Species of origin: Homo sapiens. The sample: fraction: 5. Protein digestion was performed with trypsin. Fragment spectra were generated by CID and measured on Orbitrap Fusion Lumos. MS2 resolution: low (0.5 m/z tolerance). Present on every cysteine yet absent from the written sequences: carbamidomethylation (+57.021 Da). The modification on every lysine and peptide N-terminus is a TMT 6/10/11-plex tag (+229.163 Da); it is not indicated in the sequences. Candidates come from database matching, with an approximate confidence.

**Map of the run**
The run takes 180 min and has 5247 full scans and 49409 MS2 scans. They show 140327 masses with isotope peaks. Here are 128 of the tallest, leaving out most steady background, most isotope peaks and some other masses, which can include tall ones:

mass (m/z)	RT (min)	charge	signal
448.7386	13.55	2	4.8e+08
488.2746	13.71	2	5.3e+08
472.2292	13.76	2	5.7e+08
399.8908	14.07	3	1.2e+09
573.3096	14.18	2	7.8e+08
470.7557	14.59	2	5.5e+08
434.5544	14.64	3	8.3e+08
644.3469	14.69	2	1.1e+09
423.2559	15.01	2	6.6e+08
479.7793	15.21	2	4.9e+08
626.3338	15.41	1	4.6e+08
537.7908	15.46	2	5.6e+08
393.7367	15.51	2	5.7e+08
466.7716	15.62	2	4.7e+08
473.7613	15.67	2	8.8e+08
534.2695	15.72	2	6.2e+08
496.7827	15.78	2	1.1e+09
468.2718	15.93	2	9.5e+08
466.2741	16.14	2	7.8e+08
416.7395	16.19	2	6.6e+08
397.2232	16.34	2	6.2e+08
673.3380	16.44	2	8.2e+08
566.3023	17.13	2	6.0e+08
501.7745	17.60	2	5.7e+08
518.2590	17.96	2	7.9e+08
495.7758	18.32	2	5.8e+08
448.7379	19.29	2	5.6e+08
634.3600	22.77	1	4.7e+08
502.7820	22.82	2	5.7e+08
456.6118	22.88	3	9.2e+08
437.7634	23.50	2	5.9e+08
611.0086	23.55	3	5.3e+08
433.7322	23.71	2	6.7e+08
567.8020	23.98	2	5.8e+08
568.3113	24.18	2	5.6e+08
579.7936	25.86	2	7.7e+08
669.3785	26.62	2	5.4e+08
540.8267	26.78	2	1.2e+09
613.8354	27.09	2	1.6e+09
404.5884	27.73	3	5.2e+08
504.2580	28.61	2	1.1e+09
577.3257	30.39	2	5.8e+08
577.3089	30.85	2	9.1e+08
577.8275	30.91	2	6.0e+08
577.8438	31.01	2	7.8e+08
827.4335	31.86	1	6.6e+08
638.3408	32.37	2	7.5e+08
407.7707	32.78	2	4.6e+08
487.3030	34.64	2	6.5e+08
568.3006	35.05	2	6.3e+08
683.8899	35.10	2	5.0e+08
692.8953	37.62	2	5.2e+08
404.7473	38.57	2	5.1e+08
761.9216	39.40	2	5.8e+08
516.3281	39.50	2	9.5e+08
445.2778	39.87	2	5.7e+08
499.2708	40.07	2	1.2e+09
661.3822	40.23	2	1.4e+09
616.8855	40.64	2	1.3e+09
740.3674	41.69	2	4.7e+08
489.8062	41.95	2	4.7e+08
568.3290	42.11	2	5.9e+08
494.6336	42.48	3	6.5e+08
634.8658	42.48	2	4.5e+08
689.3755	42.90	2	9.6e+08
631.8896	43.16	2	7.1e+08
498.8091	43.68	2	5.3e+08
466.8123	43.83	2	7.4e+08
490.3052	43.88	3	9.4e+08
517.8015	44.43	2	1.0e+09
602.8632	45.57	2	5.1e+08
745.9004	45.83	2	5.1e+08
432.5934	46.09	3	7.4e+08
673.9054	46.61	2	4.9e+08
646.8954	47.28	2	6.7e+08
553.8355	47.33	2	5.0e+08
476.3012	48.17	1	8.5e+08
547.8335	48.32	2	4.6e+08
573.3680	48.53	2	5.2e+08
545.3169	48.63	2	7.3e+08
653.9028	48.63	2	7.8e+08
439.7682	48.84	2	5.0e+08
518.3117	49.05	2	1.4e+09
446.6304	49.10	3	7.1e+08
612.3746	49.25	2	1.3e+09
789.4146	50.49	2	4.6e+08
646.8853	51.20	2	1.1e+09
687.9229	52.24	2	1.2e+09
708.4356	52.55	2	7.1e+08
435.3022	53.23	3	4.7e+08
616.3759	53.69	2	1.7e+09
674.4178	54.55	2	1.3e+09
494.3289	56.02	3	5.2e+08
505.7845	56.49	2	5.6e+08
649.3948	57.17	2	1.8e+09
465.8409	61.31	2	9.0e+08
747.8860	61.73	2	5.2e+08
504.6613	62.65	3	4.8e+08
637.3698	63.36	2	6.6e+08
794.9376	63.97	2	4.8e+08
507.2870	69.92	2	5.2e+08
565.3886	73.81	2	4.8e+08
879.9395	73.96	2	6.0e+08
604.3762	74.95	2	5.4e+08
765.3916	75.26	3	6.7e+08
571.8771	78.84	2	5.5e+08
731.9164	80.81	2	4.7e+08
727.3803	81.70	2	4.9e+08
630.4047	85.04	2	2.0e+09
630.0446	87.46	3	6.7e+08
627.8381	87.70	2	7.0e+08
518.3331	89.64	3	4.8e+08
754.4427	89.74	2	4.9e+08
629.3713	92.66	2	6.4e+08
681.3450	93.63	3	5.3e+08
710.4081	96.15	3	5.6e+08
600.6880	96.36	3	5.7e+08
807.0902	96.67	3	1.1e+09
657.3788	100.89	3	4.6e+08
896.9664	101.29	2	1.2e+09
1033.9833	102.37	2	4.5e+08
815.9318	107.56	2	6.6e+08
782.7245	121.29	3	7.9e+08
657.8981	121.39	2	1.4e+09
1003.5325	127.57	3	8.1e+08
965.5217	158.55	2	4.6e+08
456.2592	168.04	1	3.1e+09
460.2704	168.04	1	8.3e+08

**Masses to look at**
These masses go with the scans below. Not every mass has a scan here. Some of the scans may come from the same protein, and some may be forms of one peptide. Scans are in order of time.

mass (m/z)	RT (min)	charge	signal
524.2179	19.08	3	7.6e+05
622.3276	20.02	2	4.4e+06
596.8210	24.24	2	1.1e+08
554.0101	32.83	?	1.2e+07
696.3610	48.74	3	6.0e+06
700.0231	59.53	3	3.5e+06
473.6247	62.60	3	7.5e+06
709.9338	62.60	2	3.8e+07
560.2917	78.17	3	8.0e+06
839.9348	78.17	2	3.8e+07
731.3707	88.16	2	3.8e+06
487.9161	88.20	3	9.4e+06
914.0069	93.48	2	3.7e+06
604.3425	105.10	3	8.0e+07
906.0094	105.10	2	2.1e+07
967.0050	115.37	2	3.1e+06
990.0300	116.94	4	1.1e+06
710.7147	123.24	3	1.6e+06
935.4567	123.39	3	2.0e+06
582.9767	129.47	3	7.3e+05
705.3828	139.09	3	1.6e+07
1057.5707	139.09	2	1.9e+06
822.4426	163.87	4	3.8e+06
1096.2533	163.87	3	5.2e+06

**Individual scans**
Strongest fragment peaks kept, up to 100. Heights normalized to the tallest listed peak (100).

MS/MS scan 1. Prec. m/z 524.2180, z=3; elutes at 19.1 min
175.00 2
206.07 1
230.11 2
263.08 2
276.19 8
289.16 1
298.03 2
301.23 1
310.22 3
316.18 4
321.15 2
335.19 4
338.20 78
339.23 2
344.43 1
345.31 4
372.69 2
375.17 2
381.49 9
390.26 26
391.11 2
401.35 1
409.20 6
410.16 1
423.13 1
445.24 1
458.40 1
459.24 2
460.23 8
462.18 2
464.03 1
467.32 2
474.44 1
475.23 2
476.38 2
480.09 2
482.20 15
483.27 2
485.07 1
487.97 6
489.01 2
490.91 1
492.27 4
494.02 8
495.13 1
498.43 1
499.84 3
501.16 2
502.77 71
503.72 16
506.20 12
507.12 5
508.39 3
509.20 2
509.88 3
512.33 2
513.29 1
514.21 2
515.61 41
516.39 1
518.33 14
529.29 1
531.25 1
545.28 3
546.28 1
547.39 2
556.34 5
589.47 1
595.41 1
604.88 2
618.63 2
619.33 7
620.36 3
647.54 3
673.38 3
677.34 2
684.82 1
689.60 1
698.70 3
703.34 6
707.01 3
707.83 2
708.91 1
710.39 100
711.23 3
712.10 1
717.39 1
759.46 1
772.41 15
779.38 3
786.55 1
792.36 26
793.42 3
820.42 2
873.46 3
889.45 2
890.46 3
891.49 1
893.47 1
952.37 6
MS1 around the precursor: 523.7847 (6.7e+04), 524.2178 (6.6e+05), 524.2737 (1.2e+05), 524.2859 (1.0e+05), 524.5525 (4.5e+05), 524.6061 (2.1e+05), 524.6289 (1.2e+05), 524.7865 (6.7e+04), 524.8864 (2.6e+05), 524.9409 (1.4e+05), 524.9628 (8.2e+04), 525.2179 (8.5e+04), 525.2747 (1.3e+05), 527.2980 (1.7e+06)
Interpreted peaks: 335.19 -> y2; 482.20 -> y3; 619.33 -> y4; 779.38 -> y5; 390.26 -> y5++; 476.38 -> y7++; 556.34 -> y8++; 460.23 -> b2; 677.34 -> b4; 792.36 -> b5; 952.37 -> b6; 545.28 -> b7++; 518.33 -> precursor-H2O+++; 483.27 -> y3 iso1; 793.42 -> b5 iso1
Best candidate: TECGDCHFCR 99%
From: F-box/LRR-repeat protein 19 (FBXL19, Q6PCT2)

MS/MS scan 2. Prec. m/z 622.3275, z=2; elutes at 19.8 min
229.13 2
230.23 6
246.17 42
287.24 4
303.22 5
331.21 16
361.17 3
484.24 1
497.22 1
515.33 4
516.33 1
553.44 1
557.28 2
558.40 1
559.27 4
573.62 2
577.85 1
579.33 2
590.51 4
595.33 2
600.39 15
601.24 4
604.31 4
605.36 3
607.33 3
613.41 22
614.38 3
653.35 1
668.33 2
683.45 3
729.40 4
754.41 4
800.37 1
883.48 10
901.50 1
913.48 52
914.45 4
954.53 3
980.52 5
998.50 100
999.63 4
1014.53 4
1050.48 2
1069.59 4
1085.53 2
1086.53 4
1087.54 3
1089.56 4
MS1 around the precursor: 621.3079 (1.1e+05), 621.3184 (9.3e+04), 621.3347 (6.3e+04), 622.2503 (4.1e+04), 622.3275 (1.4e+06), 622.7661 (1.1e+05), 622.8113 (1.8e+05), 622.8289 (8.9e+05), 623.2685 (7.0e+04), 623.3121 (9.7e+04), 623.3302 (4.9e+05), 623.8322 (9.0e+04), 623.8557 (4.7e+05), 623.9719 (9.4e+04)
Interpreted peaks: 246.17 -> y2; 361.17 -> y3; 729.40 -> y7; 913.48 -> y9; 331.21 -> b1; 515.33 -> b3; 683.45 -> b5; 754.41 -> b6; 883.48 -> b7; 998.50 -> b8; 1069.59 -> b9; 229.13 -> y2-NH3; 980.52 -> b8-H2O; 303.22 -> a1; 613.41 -> precursor-H2O++; 516.33 -> b3 iso1; 914.45 -> y9 iso1; 999.63 -> b8 iso1
Best candidate: TPSPAAEDAR 99%
From: Symplekin (SYMPK, Q92797)

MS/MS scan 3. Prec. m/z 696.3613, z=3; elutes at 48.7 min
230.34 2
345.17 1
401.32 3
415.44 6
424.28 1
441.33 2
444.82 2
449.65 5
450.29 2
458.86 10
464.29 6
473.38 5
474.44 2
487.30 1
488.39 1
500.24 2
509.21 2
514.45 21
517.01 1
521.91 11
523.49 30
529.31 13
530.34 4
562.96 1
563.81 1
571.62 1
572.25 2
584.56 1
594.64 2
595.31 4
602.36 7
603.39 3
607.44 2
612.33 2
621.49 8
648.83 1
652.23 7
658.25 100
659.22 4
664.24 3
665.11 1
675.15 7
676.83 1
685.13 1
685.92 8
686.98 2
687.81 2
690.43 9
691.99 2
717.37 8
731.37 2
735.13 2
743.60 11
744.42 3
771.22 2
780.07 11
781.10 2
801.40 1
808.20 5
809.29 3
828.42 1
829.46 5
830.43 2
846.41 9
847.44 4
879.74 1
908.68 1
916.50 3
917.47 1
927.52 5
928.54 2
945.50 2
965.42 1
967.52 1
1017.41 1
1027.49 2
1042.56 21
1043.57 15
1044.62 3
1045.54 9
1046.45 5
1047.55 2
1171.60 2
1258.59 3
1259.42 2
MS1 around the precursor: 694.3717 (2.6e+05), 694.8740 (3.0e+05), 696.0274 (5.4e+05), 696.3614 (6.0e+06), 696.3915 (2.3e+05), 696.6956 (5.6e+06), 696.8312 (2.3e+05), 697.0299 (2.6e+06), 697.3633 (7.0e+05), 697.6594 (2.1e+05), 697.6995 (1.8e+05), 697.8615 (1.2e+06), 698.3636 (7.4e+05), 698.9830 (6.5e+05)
Interpreted peaks: 602.36 -> y3; 717.37 -> y4; 846.41 -> y5; 945.50 -> y6; 1042.56 -> y7; 521.91 -> y7++; 1171.60 -> y8; 1258.59 -> y9; 780.07 -> y11++; 529.31 -> b3; 829.46 -> b5; 916.50 -> b6; 458.86 -> b6++; 1045.54 -> b7; 523.49 -> b7++; 621.49 -> b9++; 685.92 -> b10++; 743.60 -> b11++; 658.25 -> b13+++; 927.52 -> y6-H2O; 1027.49 -> b7-H2O; 514.45 -> b7-H2O++ or y11-H2O+++; 690.43 -> precursor-H2O+++; 530.34 -> b3 iso1; 603.39 -> y3 iso1; 830.43 -> b5 iso1; 847.44 -> y5 iso1; 917.47 -> b6 iso1; 928.54 -> y6-H2O iso1; 1043.57 -> y7 iso1; 1046.45 -> b7 iso1; 1259.42 -> y9 iso1
Best candidate: VAEYHSEPVEDEKP 99%
From: Probable ATP-dependent RNA helicase DDX6 (DDX6, P26196)

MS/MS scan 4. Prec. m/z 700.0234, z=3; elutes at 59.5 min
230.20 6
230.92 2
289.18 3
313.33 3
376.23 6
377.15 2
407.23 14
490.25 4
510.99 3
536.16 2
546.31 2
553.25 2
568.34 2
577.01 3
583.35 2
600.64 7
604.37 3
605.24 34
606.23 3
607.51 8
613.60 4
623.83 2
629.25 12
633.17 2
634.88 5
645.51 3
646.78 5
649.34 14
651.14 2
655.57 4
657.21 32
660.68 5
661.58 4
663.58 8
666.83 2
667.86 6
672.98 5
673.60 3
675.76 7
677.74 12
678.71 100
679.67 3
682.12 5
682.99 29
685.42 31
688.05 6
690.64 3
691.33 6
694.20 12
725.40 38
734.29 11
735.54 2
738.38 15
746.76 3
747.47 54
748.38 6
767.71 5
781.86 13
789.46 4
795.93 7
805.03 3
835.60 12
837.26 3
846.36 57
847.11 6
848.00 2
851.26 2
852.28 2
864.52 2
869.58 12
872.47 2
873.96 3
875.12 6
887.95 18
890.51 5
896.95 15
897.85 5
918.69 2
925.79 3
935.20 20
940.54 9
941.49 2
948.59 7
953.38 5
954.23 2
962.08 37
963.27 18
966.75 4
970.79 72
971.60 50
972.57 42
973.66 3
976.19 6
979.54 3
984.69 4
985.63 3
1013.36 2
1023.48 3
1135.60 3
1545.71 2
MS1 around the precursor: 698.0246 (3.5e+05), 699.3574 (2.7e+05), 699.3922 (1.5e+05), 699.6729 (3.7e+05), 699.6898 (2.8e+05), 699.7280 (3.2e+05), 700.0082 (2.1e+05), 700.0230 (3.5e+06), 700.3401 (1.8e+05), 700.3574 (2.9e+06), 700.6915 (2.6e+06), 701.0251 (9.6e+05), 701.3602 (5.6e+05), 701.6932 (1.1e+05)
Interpreted peaks: 407.23 -> y3; 536.16 -> y4; 649.34 -> y5; 1135.60 -> y7; 568.34 -> y7++; 682.99 -> y9++; 747.47 -> y10++; 805.03 -> y11++; 869.58 -> y12++; 490.25 -> b2; 605.24 -> b3; 734.29 -> b4; 835.60 -> b5; 725.40 -> b8++; 781.86 -> b9++; 846.36 -> b10++; 896.95 -> b11++; 289.18 -> y2-NH3; 738.38 -> y10-H2O++; 887.95 -> b11-H2O++; 694.20 -> precursor-H2O+++; 606.23 -> b3 iso1
Best candidate: MEDETQKELETMR 99%
From: Phosphatidylinositol transfer protein beta isoform (PITPNB, P48739)

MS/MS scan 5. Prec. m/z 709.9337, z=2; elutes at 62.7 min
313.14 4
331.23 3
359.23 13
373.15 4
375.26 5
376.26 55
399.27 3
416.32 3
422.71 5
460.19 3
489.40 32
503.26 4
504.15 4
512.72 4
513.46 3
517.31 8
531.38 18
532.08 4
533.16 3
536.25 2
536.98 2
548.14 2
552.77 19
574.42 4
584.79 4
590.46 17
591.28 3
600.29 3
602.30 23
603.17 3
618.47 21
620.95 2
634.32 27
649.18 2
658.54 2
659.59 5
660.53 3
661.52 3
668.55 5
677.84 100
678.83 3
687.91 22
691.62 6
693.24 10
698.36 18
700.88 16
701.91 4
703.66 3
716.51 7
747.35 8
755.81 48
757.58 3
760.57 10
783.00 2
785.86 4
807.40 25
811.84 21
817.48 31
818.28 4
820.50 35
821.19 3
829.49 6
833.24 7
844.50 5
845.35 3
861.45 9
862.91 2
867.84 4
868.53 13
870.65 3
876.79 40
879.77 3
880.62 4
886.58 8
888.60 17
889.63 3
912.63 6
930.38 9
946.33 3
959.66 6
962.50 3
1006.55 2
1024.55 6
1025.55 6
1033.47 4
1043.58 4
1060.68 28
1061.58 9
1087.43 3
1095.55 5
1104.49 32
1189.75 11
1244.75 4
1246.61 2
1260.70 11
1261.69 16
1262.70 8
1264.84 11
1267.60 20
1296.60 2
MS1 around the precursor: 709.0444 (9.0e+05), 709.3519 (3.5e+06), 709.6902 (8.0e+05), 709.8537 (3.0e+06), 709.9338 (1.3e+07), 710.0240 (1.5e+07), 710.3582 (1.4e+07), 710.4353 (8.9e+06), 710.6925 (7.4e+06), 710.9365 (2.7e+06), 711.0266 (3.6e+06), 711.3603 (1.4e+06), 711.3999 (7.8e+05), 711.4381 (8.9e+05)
Interpreted peaks: 376.26 -> y1; 489.40 -> y2; 590.46 -> y3; 703.66 -> y4; 760.57 -> y5; 817.48 -> y6; 888.60 -> y7; 959.66 -> y8; 1060.68 -> y9; 359.23 -> b1; 460.19 -> b2; 531.38 -> b3; 602.30 -> b4; 716.51 -> b6; 829.49 -> b7; 1043.58 -> b9; 870.65 -> y7-H2O; 698.36 -> b6-H2O; 331.23 -> a1; 503.26 -> a3; 574.42 -> a4; 700.88 -> precursor-H2O++; 591.28 -> y3 iso1; 603.17 -> b4 iso1; 889.63 -> y7 iso1; 1061.58 -> y9 iso1
Best candidate: ETAAGGLTLK 99%
From: Symplekin (SYMPK, Q92797)

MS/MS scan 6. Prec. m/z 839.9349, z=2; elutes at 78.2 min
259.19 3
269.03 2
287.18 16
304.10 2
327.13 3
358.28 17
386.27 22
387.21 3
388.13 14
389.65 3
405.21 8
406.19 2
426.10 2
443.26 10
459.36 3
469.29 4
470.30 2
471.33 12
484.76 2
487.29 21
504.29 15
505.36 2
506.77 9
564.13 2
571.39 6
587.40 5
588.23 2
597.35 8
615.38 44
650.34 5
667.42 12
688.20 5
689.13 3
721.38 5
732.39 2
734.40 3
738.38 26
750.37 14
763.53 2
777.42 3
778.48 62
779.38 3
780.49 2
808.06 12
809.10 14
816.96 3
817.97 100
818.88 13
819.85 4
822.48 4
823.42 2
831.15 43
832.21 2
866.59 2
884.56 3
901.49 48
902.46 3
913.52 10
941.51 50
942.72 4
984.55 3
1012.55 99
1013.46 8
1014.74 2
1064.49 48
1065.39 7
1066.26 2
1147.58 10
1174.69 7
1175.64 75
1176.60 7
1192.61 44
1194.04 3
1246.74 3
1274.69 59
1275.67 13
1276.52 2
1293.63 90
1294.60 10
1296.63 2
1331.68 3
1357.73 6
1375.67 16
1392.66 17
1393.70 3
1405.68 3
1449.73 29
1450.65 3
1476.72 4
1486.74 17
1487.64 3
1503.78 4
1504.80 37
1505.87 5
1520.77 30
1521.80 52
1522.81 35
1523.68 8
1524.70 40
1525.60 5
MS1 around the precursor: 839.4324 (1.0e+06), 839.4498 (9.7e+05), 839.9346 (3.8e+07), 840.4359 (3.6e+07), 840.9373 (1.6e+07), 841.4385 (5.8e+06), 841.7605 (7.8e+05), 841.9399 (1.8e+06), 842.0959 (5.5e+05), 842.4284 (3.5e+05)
Interpreted peaks: 304.10 -> y2; 405.21 -> y3; 504.29 -> y4; 667.42 -> y5; 738.38 -> y6; 901.49 -> y7; 1064.49 -> y8; 1192.61 -> y9; 1293.63 -> y10; 1392.66 -> y11; 287.18 -> b1; 386.27 -> b2; 487.29 -> b3; 615.38 -> b4; 778.48 -> b5; 941.51 -> b6; 1012.55 -> b7; 1175.64 -> b8; 1274.69 -> b9; 1504.80 -> b11; 388.13 -> y3-NH3; 650.34 -> y5-NH3; 721.38 -> y6-NH3; 469.29 -> b3-H2O; 597.35 -> b4-H2O; 1357.73 -> b10-H2O; 1486.74 -> b11-H2O; 259.19 -> a1; 358.28 -> a2; 459.36 -> a3; 587.40 -> a4; 750.37 -> a5; 913.52 -> a6; 984.55 -> a7; 1147.58 -> a8; 1246.74 -> a9; 1375.67 -> b10 or y11-NH3; 831.15 -> precursor-H2O++; 406.19 -> y3 iso1; 505.36 -> y4 iso1; 779.38 -> b5 iso1; 902.46 -> y7 iso1; 1013.46 -> b7 iso1; 1065.39 -> y8 iso1; 1176.60 -> b8 iso1; 1275.67 -> b9 iso1; 1294.60 -> y10 iso1; 1393.70 -> y11 iso1; 1487.64 -> b11-H2O iso1; 1505.87 -> b11 iso1
Best candidate: GVTQYYAYVTER 99%
From: Probable ATP-dependent RNA helicase DDX6 (DDX6, P26196)

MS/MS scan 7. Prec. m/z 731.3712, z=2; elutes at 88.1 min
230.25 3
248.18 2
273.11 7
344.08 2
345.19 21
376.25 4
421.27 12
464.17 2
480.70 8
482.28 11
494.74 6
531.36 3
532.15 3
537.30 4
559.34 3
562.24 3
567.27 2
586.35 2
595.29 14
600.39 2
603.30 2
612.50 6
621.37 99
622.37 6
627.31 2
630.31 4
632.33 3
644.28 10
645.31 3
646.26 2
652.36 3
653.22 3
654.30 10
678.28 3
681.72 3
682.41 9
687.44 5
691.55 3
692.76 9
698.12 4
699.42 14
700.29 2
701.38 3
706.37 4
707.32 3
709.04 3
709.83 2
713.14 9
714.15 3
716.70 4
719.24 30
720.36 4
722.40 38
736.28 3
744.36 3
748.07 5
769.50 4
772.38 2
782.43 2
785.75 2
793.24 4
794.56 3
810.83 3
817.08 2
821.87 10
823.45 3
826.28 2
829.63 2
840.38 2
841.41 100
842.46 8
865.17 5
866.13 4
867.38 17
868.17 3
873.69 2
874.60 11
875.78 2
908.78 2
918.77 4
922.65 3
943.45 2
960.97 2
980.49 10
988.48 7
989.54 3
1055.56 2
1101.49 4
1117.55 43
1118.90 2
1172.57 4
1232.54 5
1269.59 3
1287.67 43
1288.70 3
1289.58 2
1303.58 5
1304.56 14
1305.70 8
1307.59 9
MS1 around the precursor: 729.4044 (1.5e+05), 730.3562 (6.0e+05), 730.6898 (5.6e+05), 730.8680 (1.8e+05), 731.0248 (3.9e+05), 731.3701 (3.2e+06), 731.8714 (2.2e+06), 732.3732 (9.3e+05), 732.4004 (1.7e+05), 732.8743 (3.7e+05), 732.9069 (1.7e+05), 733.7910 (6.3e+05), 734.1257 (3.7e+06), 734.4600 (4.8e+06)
Interpreted peaks: 621.37 -> y5; 736.28 -> y6; 867.38 -> y7; 980.49 -> y8; 1117.55 -> y9; 345.19 -> b1; 482.28 -> b2; 595.29 -> b3; 841.41 -> b5; 421.27 -> b5++; 988.48 -> b6; 1101.49 -> b7; 1172.57 -> b8; 1287.67 -> b9; 644.28 -> b9++; 273.11 -> y2-NH3; 603.30 -> y5-H2O; 464.17 -> b2-H2O; 823.45 -> b5-H2O; 1269.59 -> b9-H2O; 567.27 -> a3; 722.40 -> precursor-H2O++; 622.37 -> y5 iso1; 842.46 -> b5 iso1; 989.54 -> b6 iso1; 1288.70 -> b9 iso1
Best candidate: DHLMDFLADR 99%
From: Complement component 1 Q subcomponent-binding protein, mitochondrial (C1QBP, Q07021)

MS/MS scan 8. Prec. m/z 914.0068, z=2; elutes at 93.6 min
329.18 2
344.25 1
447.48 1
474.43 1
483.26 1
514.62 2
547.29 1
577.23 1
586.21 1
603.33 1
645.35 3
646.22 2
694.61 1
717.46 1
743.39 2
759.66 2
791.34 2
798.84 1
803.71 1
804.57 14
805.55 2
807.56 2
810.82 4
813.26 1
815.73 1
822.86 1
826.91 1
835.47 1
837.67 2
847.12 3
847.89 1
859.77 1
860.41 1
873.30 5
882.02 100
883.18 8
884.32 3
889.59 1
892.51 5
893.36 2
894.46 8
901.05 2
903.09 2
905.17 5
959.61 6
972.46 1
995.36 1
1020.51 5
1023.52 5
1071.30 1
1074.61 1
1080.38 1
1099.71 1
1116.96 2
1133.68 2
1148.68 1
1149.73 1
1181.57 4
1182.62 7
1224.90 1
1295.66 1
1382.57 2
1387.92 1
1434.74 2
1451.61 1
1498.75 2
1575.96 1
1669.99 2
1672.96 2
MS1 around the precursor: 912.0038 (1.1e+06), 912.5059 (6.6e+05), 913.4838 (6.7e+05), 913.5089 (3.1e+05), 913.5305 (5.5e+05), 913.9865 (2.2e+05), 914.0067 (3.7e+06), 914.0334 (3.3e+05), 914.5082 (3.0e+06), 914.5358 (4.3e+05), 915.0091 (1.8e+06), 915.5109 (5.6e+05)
Interpreted peaks: 804.57 -> y5; 1020.51 -> y7; 1133.68 -> y8; 1498.75 -> y11; 807.56 -> b5; 1023.52 -> b7; 905.17 -> precursor-H2O++; 805.55 -> y5 iso1
Best candidate: VAM[+15.9949]FLTDSNNIK 90%
From: Lysine--tRNA ligase (KARS1, Q15046)

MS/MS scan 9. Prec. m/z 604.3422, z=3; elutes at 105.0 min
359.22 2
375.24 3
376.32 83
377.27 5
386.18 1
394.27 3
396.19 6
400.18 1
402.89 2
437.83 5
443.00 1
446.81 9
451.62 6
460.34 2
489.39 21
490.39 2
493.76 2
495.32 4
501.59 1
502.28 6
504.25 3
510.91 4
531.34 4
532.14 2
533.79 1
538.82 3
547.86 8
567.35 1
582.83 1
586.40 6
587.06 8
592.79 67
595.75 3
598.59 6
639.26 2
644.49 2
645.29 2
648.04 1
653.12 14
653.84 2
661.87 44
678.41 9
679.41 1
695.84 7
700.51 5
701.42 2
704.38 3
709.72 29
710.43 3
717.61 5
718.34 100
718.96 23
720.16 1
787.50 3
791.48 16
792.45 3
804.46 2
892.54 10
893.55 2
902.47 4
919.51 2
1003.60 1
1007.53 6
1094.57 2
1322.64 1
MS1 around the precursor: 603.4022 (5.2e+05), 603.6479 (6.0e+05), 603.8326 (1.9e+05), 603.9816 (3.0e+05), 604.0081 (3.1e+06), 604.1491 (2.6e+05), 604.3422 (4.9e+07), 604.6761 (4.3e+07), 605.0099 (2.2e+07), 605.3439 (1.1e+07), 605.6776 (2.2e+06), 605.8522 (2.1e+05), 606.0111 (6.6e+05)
Against scan 8, this peptide measures about 15.99 Da lighter. The peaks in common include that scan's y5. Shifted by that mass: scan 8's b5 to 791.48, b7 to 1007.53.
Interpreted peaks: 376.32 -> y1; 489.39 -> y2; 717.61 -> y4; 804.46 -> y5; 402.89 -> y5++; 919.51 -> y6; 460.34 -> y6++; 510.91 -> y7++; 531.34 -> b3; 678.41 -> b4; 791.48 -> b5; 892.54 -> b6; 446.81 -> b6++; 1007.53 -> b7; 504.25 -> b7++; 1094.57 -> b8; 547.86 -> b8++; 1322.64 -> b10; 661.87 -> b10++; 718.34 -> b11++; 586.40 -> y3-NH3; 700.51 -> y4-NH3; 787.50 -> y5-NH3; 902.47 -> y6-NH3; 437.83 -> b6-H2O++; 495.32 -> b7-H2O++; 538.82 -> b8-H2O++; 653.12 -> b10-H2O++; 709.72 -> b11-H2O++; 377.27 -> y1 iso1; 490.39 -> y2 iso1; 679.41 -> b4 iso1; 701.42 -> y4-NH3 iso1; 792.45 -> b5 iso1; 893.55 -> b6 iso1
Best candidate: VAMFLTDSNNIK 99%
From: Lysine--tRNA ligase (KARS1, Q15046)

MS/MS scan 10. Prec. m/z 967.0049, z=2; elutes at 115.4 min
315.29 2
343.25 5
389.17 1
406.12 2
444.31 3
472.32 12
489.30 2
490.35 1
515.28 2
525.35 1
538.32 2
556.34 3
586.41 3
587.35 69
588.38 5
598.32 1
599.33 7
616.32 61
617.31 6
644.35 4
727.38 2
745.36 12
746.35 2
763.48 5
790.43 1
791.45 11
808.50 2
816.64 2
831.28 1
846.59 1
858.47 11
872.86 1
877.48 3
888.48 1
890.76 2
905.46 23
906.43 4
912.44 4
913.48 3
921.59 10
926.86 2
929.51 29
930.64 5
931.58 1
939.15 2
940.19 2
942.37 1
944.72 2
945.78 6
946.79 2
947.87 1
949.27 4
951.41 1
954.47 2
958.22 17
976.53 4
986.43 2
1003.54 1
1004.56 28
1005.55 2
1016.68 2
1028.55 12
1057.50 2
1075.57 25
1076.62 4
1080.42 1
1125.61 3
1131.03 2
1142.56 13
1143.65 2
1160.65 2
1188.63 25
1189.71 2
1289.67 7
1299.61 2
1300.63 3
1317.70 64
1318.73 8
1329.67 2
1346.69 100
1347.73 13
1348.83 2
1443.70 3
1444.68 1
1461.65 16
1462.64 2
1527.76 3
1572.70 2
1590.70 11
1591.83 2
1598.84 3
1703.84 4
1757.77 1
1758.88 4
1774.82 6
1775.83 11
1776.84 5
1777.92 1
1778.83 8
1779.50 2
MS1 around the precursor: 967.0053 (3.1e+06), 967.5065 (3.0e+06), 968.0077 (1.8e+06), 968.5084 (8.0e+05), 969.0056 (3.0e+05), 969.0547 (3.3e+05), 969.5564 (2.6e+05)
Interpreted peaks: 616.32 -> y5; 745.36 -> y6; 858.47 -> y7; 929.51 -> y8; 1028.55 -> y9; 1142.56 -> y10; 1346.69 -> y12; 1461.65 -> y13; 1590.70 -> y14; 343.25 -> b1; 472.32 -> b2; 587.35 -> b3; 644.35 -> b4; 791.45 -> b5; 905.46 -> b6; 1004.56 -> b7; 1075.57 -> b8; 1188.63 -> b9; 1317.70 -> b10; 1527.76 -> b12; 1598.84 -> b13; 1758.88 -> b14; 599.33 -> y5-NH3; 727.38 -> y6-H2O; 912.44 -> y8-NH3; 1125.61 -> y10-NH3; 1329.67 -> y12-NH3; 1443.70 -> y13-H2O; 1300.63 -> b10-NH3; 315.29 -> a1; 444.31 -> a2; 763.48 -> a5; 877.48 -> a6; 976.53 -> a7; 1160.65 -> a9; 958.22 -> precursor-H2O++; 588.38 -> b3 iso1; 617.31 -> y5 iso1; 746.35 -> y6 iso1; 906.43 -> b6 iso1; 913.48 -> y8-NH3 iso1; 930.64 -> y8 iso1; 1005.55 -> b7 iso1; 1076.62 -> b8 iso1; 1143.65 -> y10 iso1; 1189.71 -> b9 iso1; 1318.73 -> b10 iso1; 1347.73 -> y12 iso1; 1462.64 -> y13 iso1; 1591.83 -> y14 iso1
Best candidate: LEDGFNVALEPLACR 99%
From: Cytosolic endo-beta-N-acetylglucosaminidase (ENGASE, Q8NFI3)

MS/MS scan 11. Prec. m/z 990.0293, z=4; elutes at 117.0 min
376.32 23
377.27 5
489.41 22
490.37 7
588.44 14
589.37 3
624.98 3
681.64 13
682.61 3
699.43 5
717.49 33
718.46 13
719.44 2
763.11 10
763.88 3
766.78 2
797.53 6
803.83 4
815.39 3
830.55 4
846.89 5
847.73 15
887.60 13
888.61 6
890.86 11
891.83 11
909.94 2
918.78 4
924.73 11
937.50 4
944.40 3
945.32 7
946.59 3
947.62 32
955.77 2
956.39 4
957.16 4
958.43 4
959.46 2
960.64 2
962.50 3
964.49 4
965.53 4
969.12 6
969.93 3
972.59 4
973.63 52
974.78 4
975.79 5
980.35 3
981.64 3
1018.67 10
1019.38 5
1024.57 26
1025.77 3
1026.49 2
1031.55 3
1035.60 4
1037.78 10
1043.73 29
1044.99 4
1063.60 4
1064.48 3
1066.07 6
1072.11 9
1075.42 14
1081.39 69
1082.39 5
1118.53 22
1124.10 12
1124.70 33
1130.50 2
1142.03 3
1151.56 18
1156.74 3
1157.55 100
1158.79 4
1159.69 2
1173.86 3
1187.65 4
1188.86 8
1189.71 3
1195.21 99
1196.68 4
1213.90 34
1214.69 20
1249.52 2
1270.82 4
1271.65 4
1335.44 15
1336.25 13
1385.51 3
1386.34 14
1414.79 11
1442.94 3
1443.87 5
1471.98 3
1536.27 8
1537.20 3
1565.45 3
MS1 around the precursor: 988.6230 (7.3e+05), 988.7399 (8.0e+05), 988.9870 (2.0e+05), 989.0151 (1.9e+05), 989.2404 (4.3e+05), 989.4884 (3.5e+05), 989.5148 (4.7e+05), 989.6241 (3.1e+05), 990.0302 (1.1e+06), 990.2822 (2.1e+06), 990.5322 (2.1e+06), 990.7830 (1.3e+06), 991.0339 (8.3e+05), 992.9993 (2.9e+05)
Interpreted peaks: 376.32 -> y1; 489.41 -> y2; 588.44 -> y3; 717.49 -> y4; 830.55 -> y5; 887.60 -> y6; 1187.65 -> y10; 1024.57 -> y16++; 1124.10 -> y18++; 1173.86 -> y19++; 964.49 -> b6; 1063.60 -> b7; 763.11 -> b11++; 1213.90 -> b18++; 1335.44 -> b20++; 1442.94 -> b23++; 1536.27 -> b25++; 377.27 -> y1 iso1; 490.37 -> y2 iso1; 589.37 -> y3 iso1; 718.46 -> y4 iso1; 888.61 -> y6 iso1; 1064.48 -> b7 iso1
Best candidate: SVQEYQVGQLYSVAEASKNETGGGEGIEVLK 99%
From: Phosphatidylinositol transfer protein beta isoform (PITPNB, P48739)

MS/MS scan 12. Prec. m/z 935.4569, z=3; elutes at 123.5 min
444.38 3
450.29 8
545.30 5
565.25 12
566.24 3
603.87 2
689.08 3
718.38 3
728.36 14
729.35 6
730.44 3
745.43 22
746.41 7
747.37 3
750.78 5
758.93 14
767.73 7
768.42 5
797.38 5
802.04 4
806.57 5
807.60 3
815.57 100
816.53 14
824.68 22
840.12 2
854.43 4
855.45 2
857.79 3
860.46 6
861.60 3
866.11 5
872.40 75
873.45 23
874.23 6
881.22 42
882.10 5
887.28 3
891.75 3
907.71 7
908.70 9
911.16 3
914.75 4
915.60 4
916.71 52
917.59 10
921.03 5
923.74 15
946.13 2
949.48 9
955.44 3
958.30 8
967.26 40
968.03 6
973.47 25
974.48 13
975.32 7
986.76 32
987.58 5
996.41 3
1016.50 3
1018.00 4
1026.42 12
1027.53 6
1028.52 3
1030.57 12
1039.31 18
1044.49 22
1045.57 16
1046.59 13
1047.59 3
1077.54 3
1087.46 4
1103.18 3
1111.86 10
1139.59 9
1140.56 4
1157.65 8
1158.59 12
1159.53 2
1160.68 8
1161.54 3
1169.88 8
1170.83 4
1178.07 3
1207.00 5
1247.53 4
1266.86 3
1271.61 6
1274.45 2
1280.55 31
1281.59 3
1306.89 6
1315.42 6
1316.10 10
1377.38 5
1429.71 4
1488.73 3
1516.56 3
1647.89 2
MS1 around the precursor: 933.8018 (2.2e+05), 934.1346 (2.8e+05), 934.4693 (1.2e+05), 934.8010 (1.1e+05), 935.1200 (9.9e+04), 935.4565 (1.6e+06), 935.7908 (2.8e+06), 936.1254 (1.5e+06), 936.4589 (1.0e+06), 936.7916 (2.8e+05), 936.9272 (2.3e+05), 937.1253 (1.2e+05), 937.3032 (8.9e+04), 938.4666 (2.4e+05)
Interpreted peaks: 450.29 -> y4; 565.25 -> y5; 728.36 -> y6; 872.40 -> y8; 973.47 -> y9; 1044.49 -> y10; 1157.65 -> y11; 444.38 -> b2; 545.30 -> b3; 745.43 -> b5; 860.46 -> b6; 1160.68 -> b8; 1247.53 -> b9; 1647.89 -> b13; 824.68 -> b13++; 881.22 -> b14++; 916.71 -> b15++; 967.26 -> b16++; 1039.31 -> b18++; 1178.07 -> b20++; 1280.55 -> b22++; 1316.10 -> b23++; 797.38 -> y7-H2O; 854.43 -> y8-H2O; 955.44 -> y9-H2O; 1026.42 -> y10-H2O; 1139.59 -> y11-H2O; 758.93 -> b12-H2O++; 986.76 -> b17-H2O++; 815.57 -> b13-H2O++ or y7; 566.24 -> y5 iso1; 729.35 -> y6 iso1; 746.41 -> b5 iso1; 861.60 -> b6 iso1; 873.45 -> y8 iso1; 974.48 -> y9 iso1; 1045.57 -> y10 iso1; 1161.54 -> b8 iso1
Best candidate: DVTSLDWNSEGTLLATGSYDGFAR 99%
From: F-box-like/WD repeat-containing protein TBL1XR1 (TBL1XR1, Q9BZK7)

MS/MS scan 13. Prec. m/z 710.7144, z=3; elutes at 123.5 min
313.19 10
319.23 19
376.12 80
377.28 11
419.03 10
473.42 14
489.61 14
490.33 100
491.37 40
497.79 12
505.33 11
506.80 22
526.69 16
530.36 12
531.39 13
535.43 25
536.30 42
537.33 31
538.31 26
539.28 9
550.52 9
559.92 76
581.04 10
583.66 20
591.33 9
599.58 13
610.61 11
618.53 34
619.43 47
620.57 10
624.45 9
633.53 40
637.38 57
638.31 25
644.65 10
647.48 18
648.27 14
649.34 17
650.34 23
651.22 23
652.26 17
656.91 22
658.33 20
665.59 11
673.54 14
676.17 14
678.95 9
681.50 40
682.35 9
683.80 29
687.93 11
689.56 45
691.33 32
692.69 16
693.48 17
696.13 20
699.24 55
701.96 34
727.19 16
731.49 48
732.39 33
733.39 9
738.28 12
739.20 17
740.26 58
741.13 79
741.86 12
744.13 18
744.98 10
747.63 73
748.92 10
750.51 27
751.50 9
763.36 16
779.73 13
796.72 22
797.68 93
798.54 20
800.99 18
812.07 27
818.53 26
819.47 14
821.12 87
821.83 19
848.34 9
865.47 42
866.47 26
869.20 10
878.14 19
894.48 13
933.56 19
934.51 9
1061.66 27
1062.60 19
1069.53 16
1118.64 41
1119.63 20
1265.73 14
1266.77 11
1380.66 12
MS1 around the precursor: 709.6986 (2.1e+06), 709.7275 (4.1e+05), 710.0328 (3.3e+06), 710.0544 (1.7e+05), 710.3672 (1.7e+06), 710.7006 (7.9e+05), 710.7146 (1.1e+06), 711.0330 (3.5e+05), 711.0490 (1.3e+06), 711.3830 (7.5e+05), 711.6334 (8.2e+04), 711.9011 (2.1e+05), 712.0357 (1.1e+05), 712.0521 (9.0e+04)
Interpreted peaks: 490.33 -> y2; 637.38 -> y3; 319.23 -> y3++; 750.51 -> y4; 865.47 -> y5; 506.80 -> y6++; 1069.53 -> y7; 535.43 -> y7++; 599.58 -> y8++; 656.91 -> y9++; 505.33 -> b3; 618.53 -> b4; 731.49 -> b5; 818.53 -> b6; 933.56 -> b7; 1061.66 -> b8; 531.39 -> b8++; 1118.64 -> b9; 559.92 -> b9++; 1265.73 -> b10; 633.53 -> b10++; 1380.66 -> b11; 691.33 -> b11++; 747.63 -> b12++; 821.12 -> b13++; 878.14 -> b14++; 619.43 -> y3-H2O; 812.07 -> b13-H2O++; 376.12 -> y1 or y4++; 491.37 -> y2 iso1; 620.57 -> y3-H2O iso1; 638.31 -> y3 iso1; 751.50 -> y4 iso1; 819.47 -> b6 iso1; 866.47 -> y5 iso1; 934.51 -> b7 iso1; 1062.60 -> b8 iso1; 1119.63 -> b9 iso1; 1266.77 -> b10 iso1
Best candidate: FGALLSDQGFDLM[+15.9949]NK 99%
From: Cyclin-dependent kinase 11A (CDK11A, Q9UQ88) (or a close relative)

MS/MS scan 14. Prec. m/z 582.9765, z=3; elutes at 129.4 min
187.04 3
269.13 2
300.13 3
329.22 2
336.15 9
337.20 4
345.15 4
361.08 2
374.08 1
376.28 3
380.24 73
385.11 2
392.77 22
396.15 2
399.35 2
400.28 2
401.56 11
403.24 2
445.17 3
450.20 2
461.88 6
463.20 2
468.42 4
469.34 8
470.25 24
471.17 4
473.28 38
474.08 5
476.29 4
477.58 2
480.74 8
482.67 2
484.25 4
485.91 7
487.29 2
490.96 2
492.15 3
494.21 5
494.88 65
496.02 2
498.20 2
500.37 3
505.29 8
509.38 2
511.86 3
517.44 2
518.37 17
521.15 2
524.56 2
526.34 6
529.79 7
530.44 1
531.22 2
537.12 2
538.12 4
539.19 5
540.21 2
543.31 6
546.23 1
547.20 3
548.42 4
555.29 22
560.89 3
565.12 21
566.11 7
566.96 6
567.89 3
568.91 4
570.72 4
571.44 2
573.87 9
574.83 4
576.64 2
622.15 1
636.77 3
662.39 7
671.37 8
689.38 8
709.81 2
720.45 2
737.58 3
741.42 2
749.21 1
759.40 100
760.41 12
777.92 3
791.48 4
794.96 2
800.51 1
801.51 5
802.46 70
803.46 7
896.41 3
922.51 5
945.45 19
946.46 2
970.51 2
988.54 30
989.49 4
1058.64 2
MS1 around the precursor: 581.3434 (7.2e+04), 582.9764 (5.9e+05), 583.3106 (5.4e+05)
Interpreted peaks: 476.29 -> y4; 662.39 -> y5; 759.40 -> y6; 380.24 -> y6++; 945.45 -> y7; 473.28 -> y7++; 1058.64 -> y8; 529.79 -> y8++; 505.29 -> b2; 689.38 -> b4; 802.46 -> b5; 988.54 -> b6; 494.88 -> b6++; 543.31 -> b7++; 487.29 -> b2-H2O; 671.37 -> b4-H2O; 760.41 -> y6 iso1; 803.46 -> b5 iso1; 946.46 -> y7 iso1; 989.49 -> b6 iso1
Best candidate: FQPSLWPWDSVR 99%
From: Mediator of RNA polymerase II transcription subunit 17 (MED17, Q9NVC6)

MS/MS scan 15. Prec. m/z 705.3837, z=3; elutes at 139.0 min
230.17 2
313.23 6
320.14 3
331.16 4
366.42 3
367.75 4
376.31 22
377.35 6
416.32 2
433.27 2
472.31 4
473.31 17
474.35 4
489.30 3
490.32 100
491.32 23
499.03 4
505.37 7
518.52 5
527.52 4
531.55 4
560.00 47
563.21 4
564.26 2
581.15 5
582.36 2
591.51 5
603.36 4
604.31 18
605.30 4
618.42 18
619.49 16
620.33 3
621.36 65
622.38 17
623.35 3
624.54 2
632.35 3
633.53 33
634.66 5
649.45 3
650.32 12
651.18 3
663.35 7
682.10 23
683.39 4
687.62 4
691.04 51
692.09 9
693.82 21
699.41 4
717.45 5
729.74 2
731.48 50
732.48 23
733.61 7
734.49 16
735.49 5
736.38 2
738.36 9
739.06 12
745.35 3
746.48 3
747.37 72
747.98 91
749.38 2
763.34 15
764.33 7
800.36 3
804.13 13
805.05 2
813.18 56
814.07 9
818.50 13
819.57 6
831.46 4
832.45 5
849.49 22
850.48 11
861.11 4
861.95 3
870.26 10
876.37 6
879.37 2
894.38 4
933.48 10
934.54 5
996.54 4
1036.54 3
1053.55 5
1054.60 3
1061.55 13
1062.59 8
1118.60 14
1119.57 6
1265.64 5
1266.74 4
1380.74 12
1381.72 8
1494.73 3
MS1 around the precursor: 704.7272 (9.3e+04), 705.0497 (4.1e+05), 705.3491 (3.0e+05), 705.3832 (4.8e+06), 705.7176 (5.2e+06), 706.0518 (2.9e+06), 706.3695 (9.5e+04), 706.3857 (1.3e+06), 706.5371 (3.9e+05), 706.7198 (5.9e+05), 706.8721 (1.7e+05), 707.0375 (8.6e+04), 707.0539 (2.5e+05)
Compared with scan 13, this peptide measures about 15.99 Da lighter. The peaks in common include scan 13's b9, b9++, b10, b10++, b11, b11++, b12++ and y2. Shifted by that mass, divided by the ion's charge: scan 13's b13++ to 813.18, b14++ to 870.26, y3 to 621.36, y4 to 734.49, y5 to 849.49.
Interpreted peaks: 376.31 -> y1; 490.32 -> y2; 621.36 -> y3; 734.49 -> y4; 367.75 -> y4++; 849.49 -> y5; 996.54 -> y6; 1053.55 -> y7; 527.52 -> y7++; 591.51 -> y8++; 505.37 -> b3; 618.42 -> b4; 731.48 -> b5; 818.50 -> b6; 933.48 -> b7; 1061.55 -> b8; 1118.60 -> b9; 560.00 -> b9++; 1265.64 -> b10; 633.53 -> b10++; 1380.74 -> b11; 691.04 -> b11++; 747.37 -> b12++; 813.18 -> b13++; 870.26 -> b14++; 472.31 -> y2-H2O; 473.31 -> y2-NH3; 603.36 -> y3-H2O; 604.31 -> y3-NH3; 717.45 -> y4-NH3; 831.46 -> y5-H2O; 1036.54 -> y7-NH3; 682.10 -> b11-H2O++; 738.36 -> b12-H2O++; 804.13 -> b13-H2O++; 474.35 -> y2-NH3 iso1; 491.32 -> y2 iso1; 605.30 -> y3-NH3 iso1; 622.38 -> y3 iso1; 732.48 -> b5 iso1; 735.49 -> y4 iso1; 819.57 -> b6 iso1; 850.48 -> y5 iso1; 934.54 -> b7 iso1; 1054.60 -> y7 iso1; 1062.59 -> b8 iso1; 1119.57 -> b9 iso1; 1266.74 -> b10 iso1; 1381.72 -> b11 iso1
Best candidate: FGALLSDQGFDLMNK 99%
From: Cyclin-dependent kinase 11A (CDK11A, Q9UQ88) (or a close relative)

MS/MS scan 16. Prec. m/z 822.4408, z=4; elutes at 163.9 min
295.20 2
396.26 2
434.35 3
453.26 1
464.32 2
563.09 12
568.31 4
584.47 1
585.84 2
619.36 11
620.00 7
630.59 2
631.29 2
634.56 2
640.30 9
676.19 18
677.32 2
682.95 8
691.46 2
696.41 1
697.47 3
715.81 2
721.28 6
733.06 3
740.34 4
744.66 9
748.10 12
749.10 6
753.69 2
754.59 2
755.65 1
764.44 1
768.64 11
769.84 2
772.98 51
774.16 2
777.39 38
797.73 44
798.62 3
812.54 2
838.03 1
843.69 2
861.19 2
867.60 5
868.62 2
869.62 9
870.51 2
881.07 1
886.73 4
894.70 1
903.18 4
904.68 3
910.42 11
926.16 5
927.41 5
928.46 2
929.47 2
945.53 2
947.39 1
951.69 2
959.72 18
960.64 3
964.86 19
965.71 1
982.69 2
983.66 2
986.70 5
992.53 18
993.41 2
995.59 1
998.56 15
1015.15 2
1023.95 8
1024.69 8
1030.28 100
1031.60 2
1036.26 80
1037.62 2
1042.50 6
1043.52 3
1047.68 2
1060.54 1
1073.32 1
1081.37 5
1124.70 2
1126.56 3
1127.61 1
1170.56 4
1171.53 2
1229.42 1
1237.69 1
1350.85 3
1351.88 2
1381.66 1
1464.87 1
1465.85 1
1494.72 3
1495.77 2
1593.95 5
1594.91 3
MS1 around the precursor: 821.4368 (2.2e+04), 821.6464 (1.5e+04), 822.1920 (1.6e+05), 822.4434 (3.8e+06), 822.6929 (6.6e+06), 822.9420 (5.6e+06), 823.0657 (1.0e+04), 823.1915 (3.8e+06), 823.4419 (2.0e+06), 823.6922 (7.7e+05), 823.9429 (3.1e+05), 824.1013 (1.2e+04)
Interpreted peaks: 396.26 -> y3; 1126.56 -> y10; 697.47 -> b4; 754.59 -> b5; 867.60 -> b6; 1124.70 -> b8; 563.09 -> b8++; 619.36 -> b9++; 1350.85 -> b10; 676.19 -> b10++; 1593.95 -> b12; 797.73 -> b12++; 959.72 -> b15++; 1023.95 -> b16++; 1081.37 -> b17++; 755.65 -> b5 iso1; 868.62 -> b6 iso1; 1127.61 -> y10 iso1; 1351.88 -> b10 iso1; 1594.91 -> b12 iso1
Best candidate: QILLGIQELLNEPNIQDPAQAEAYTIY 90%
From: SUMO-conjugating enzyme UBC9 (UBE2I, P63279)

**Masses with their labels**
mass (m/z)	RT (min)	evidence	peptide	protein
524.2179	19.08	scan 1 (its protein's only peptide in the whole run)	TECGDCHFCR	FBXL19 (rests on one peptide)
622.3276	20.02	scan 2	TPSPAAEDAR	SYMPK
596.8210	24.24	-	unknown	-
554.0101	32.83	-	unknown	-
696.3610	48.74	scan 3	VAEYHSEPVEDEKP	DDX6
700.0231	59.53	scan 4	MEDETQKELETMR	PITPNB
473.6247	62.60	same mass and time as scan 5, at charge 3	ETAAGGLTLK	SYMPK
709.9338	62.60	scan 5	ETAAGGLTLK	SYMPK
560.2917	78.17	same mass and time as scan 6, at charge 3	GVTQYYAYVTER	DDX6
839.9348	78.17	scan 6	GVTQYYAYVTER	DDX6
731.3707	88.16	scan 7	DHLMDFLADR	C1QBP
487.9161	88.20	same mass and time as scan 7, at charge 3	DHLMDFLADR	C1QBP
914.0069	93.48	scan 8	VAM[+15.9949]FLTDSNNIK	KARS1
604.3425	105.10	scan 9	VAMFLTDSNNIK	KARS1
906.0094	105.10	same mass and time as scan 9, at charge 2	VAMFLTDSNNIK	KARS1
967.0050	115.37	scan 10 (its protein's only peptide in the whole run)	LEDGFNVALEPLACR	ENGASE (rests on one peptide)
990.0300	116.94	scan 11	SVQEYQVGQLYSVAEASKNETGGGEGIEVLK	PITPNB
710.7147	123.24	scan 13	FGALLSDQGFDLM[+15.9949]NK	CDK11A (or a close relative)
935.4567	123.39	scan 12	DVTSLDWNSEGTLLATGSYDGFAR	TBL1XR1
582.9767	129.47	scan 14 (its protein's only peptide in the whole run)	FQPSLWPWDSVR	MED17 (rests on one peptide)
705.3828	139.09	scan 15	FGALLSDQGFDLMNK	CDK11A (or a close relative)
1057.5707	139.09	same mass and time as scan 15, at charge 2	FGALLSDQGFDLMNK	CDK11A (or a close relative)
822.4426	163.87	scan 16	QILLGIQELLNEPNIQDPAQAEAYTIY	UBE2I
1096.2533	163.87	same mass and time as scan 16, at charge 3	QILLGIQELLNEPNIQDPAQAEAYTIY	UBE2I

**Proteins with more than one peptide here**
- Scans 2 and 5: 2 peptides of Symplekin (SYMPK, Q92797). These scans cover residues 1230-1239 and 1257-1266 of its 1274 residues.
- Scans 3 and 6: 2 peptides of Probable ATP-dependent RNA helicase DDX6 (DDX6, P26196). These scans cover residues 308-319 and 470-483 of its 483 residues.
- Scans 4 and 11: 2 peptides of Phosphatidylinositol transfer protein beta isoform (PITPNB, P48739). These scans cover residues 14-44 and 246-258 of its 271 residues.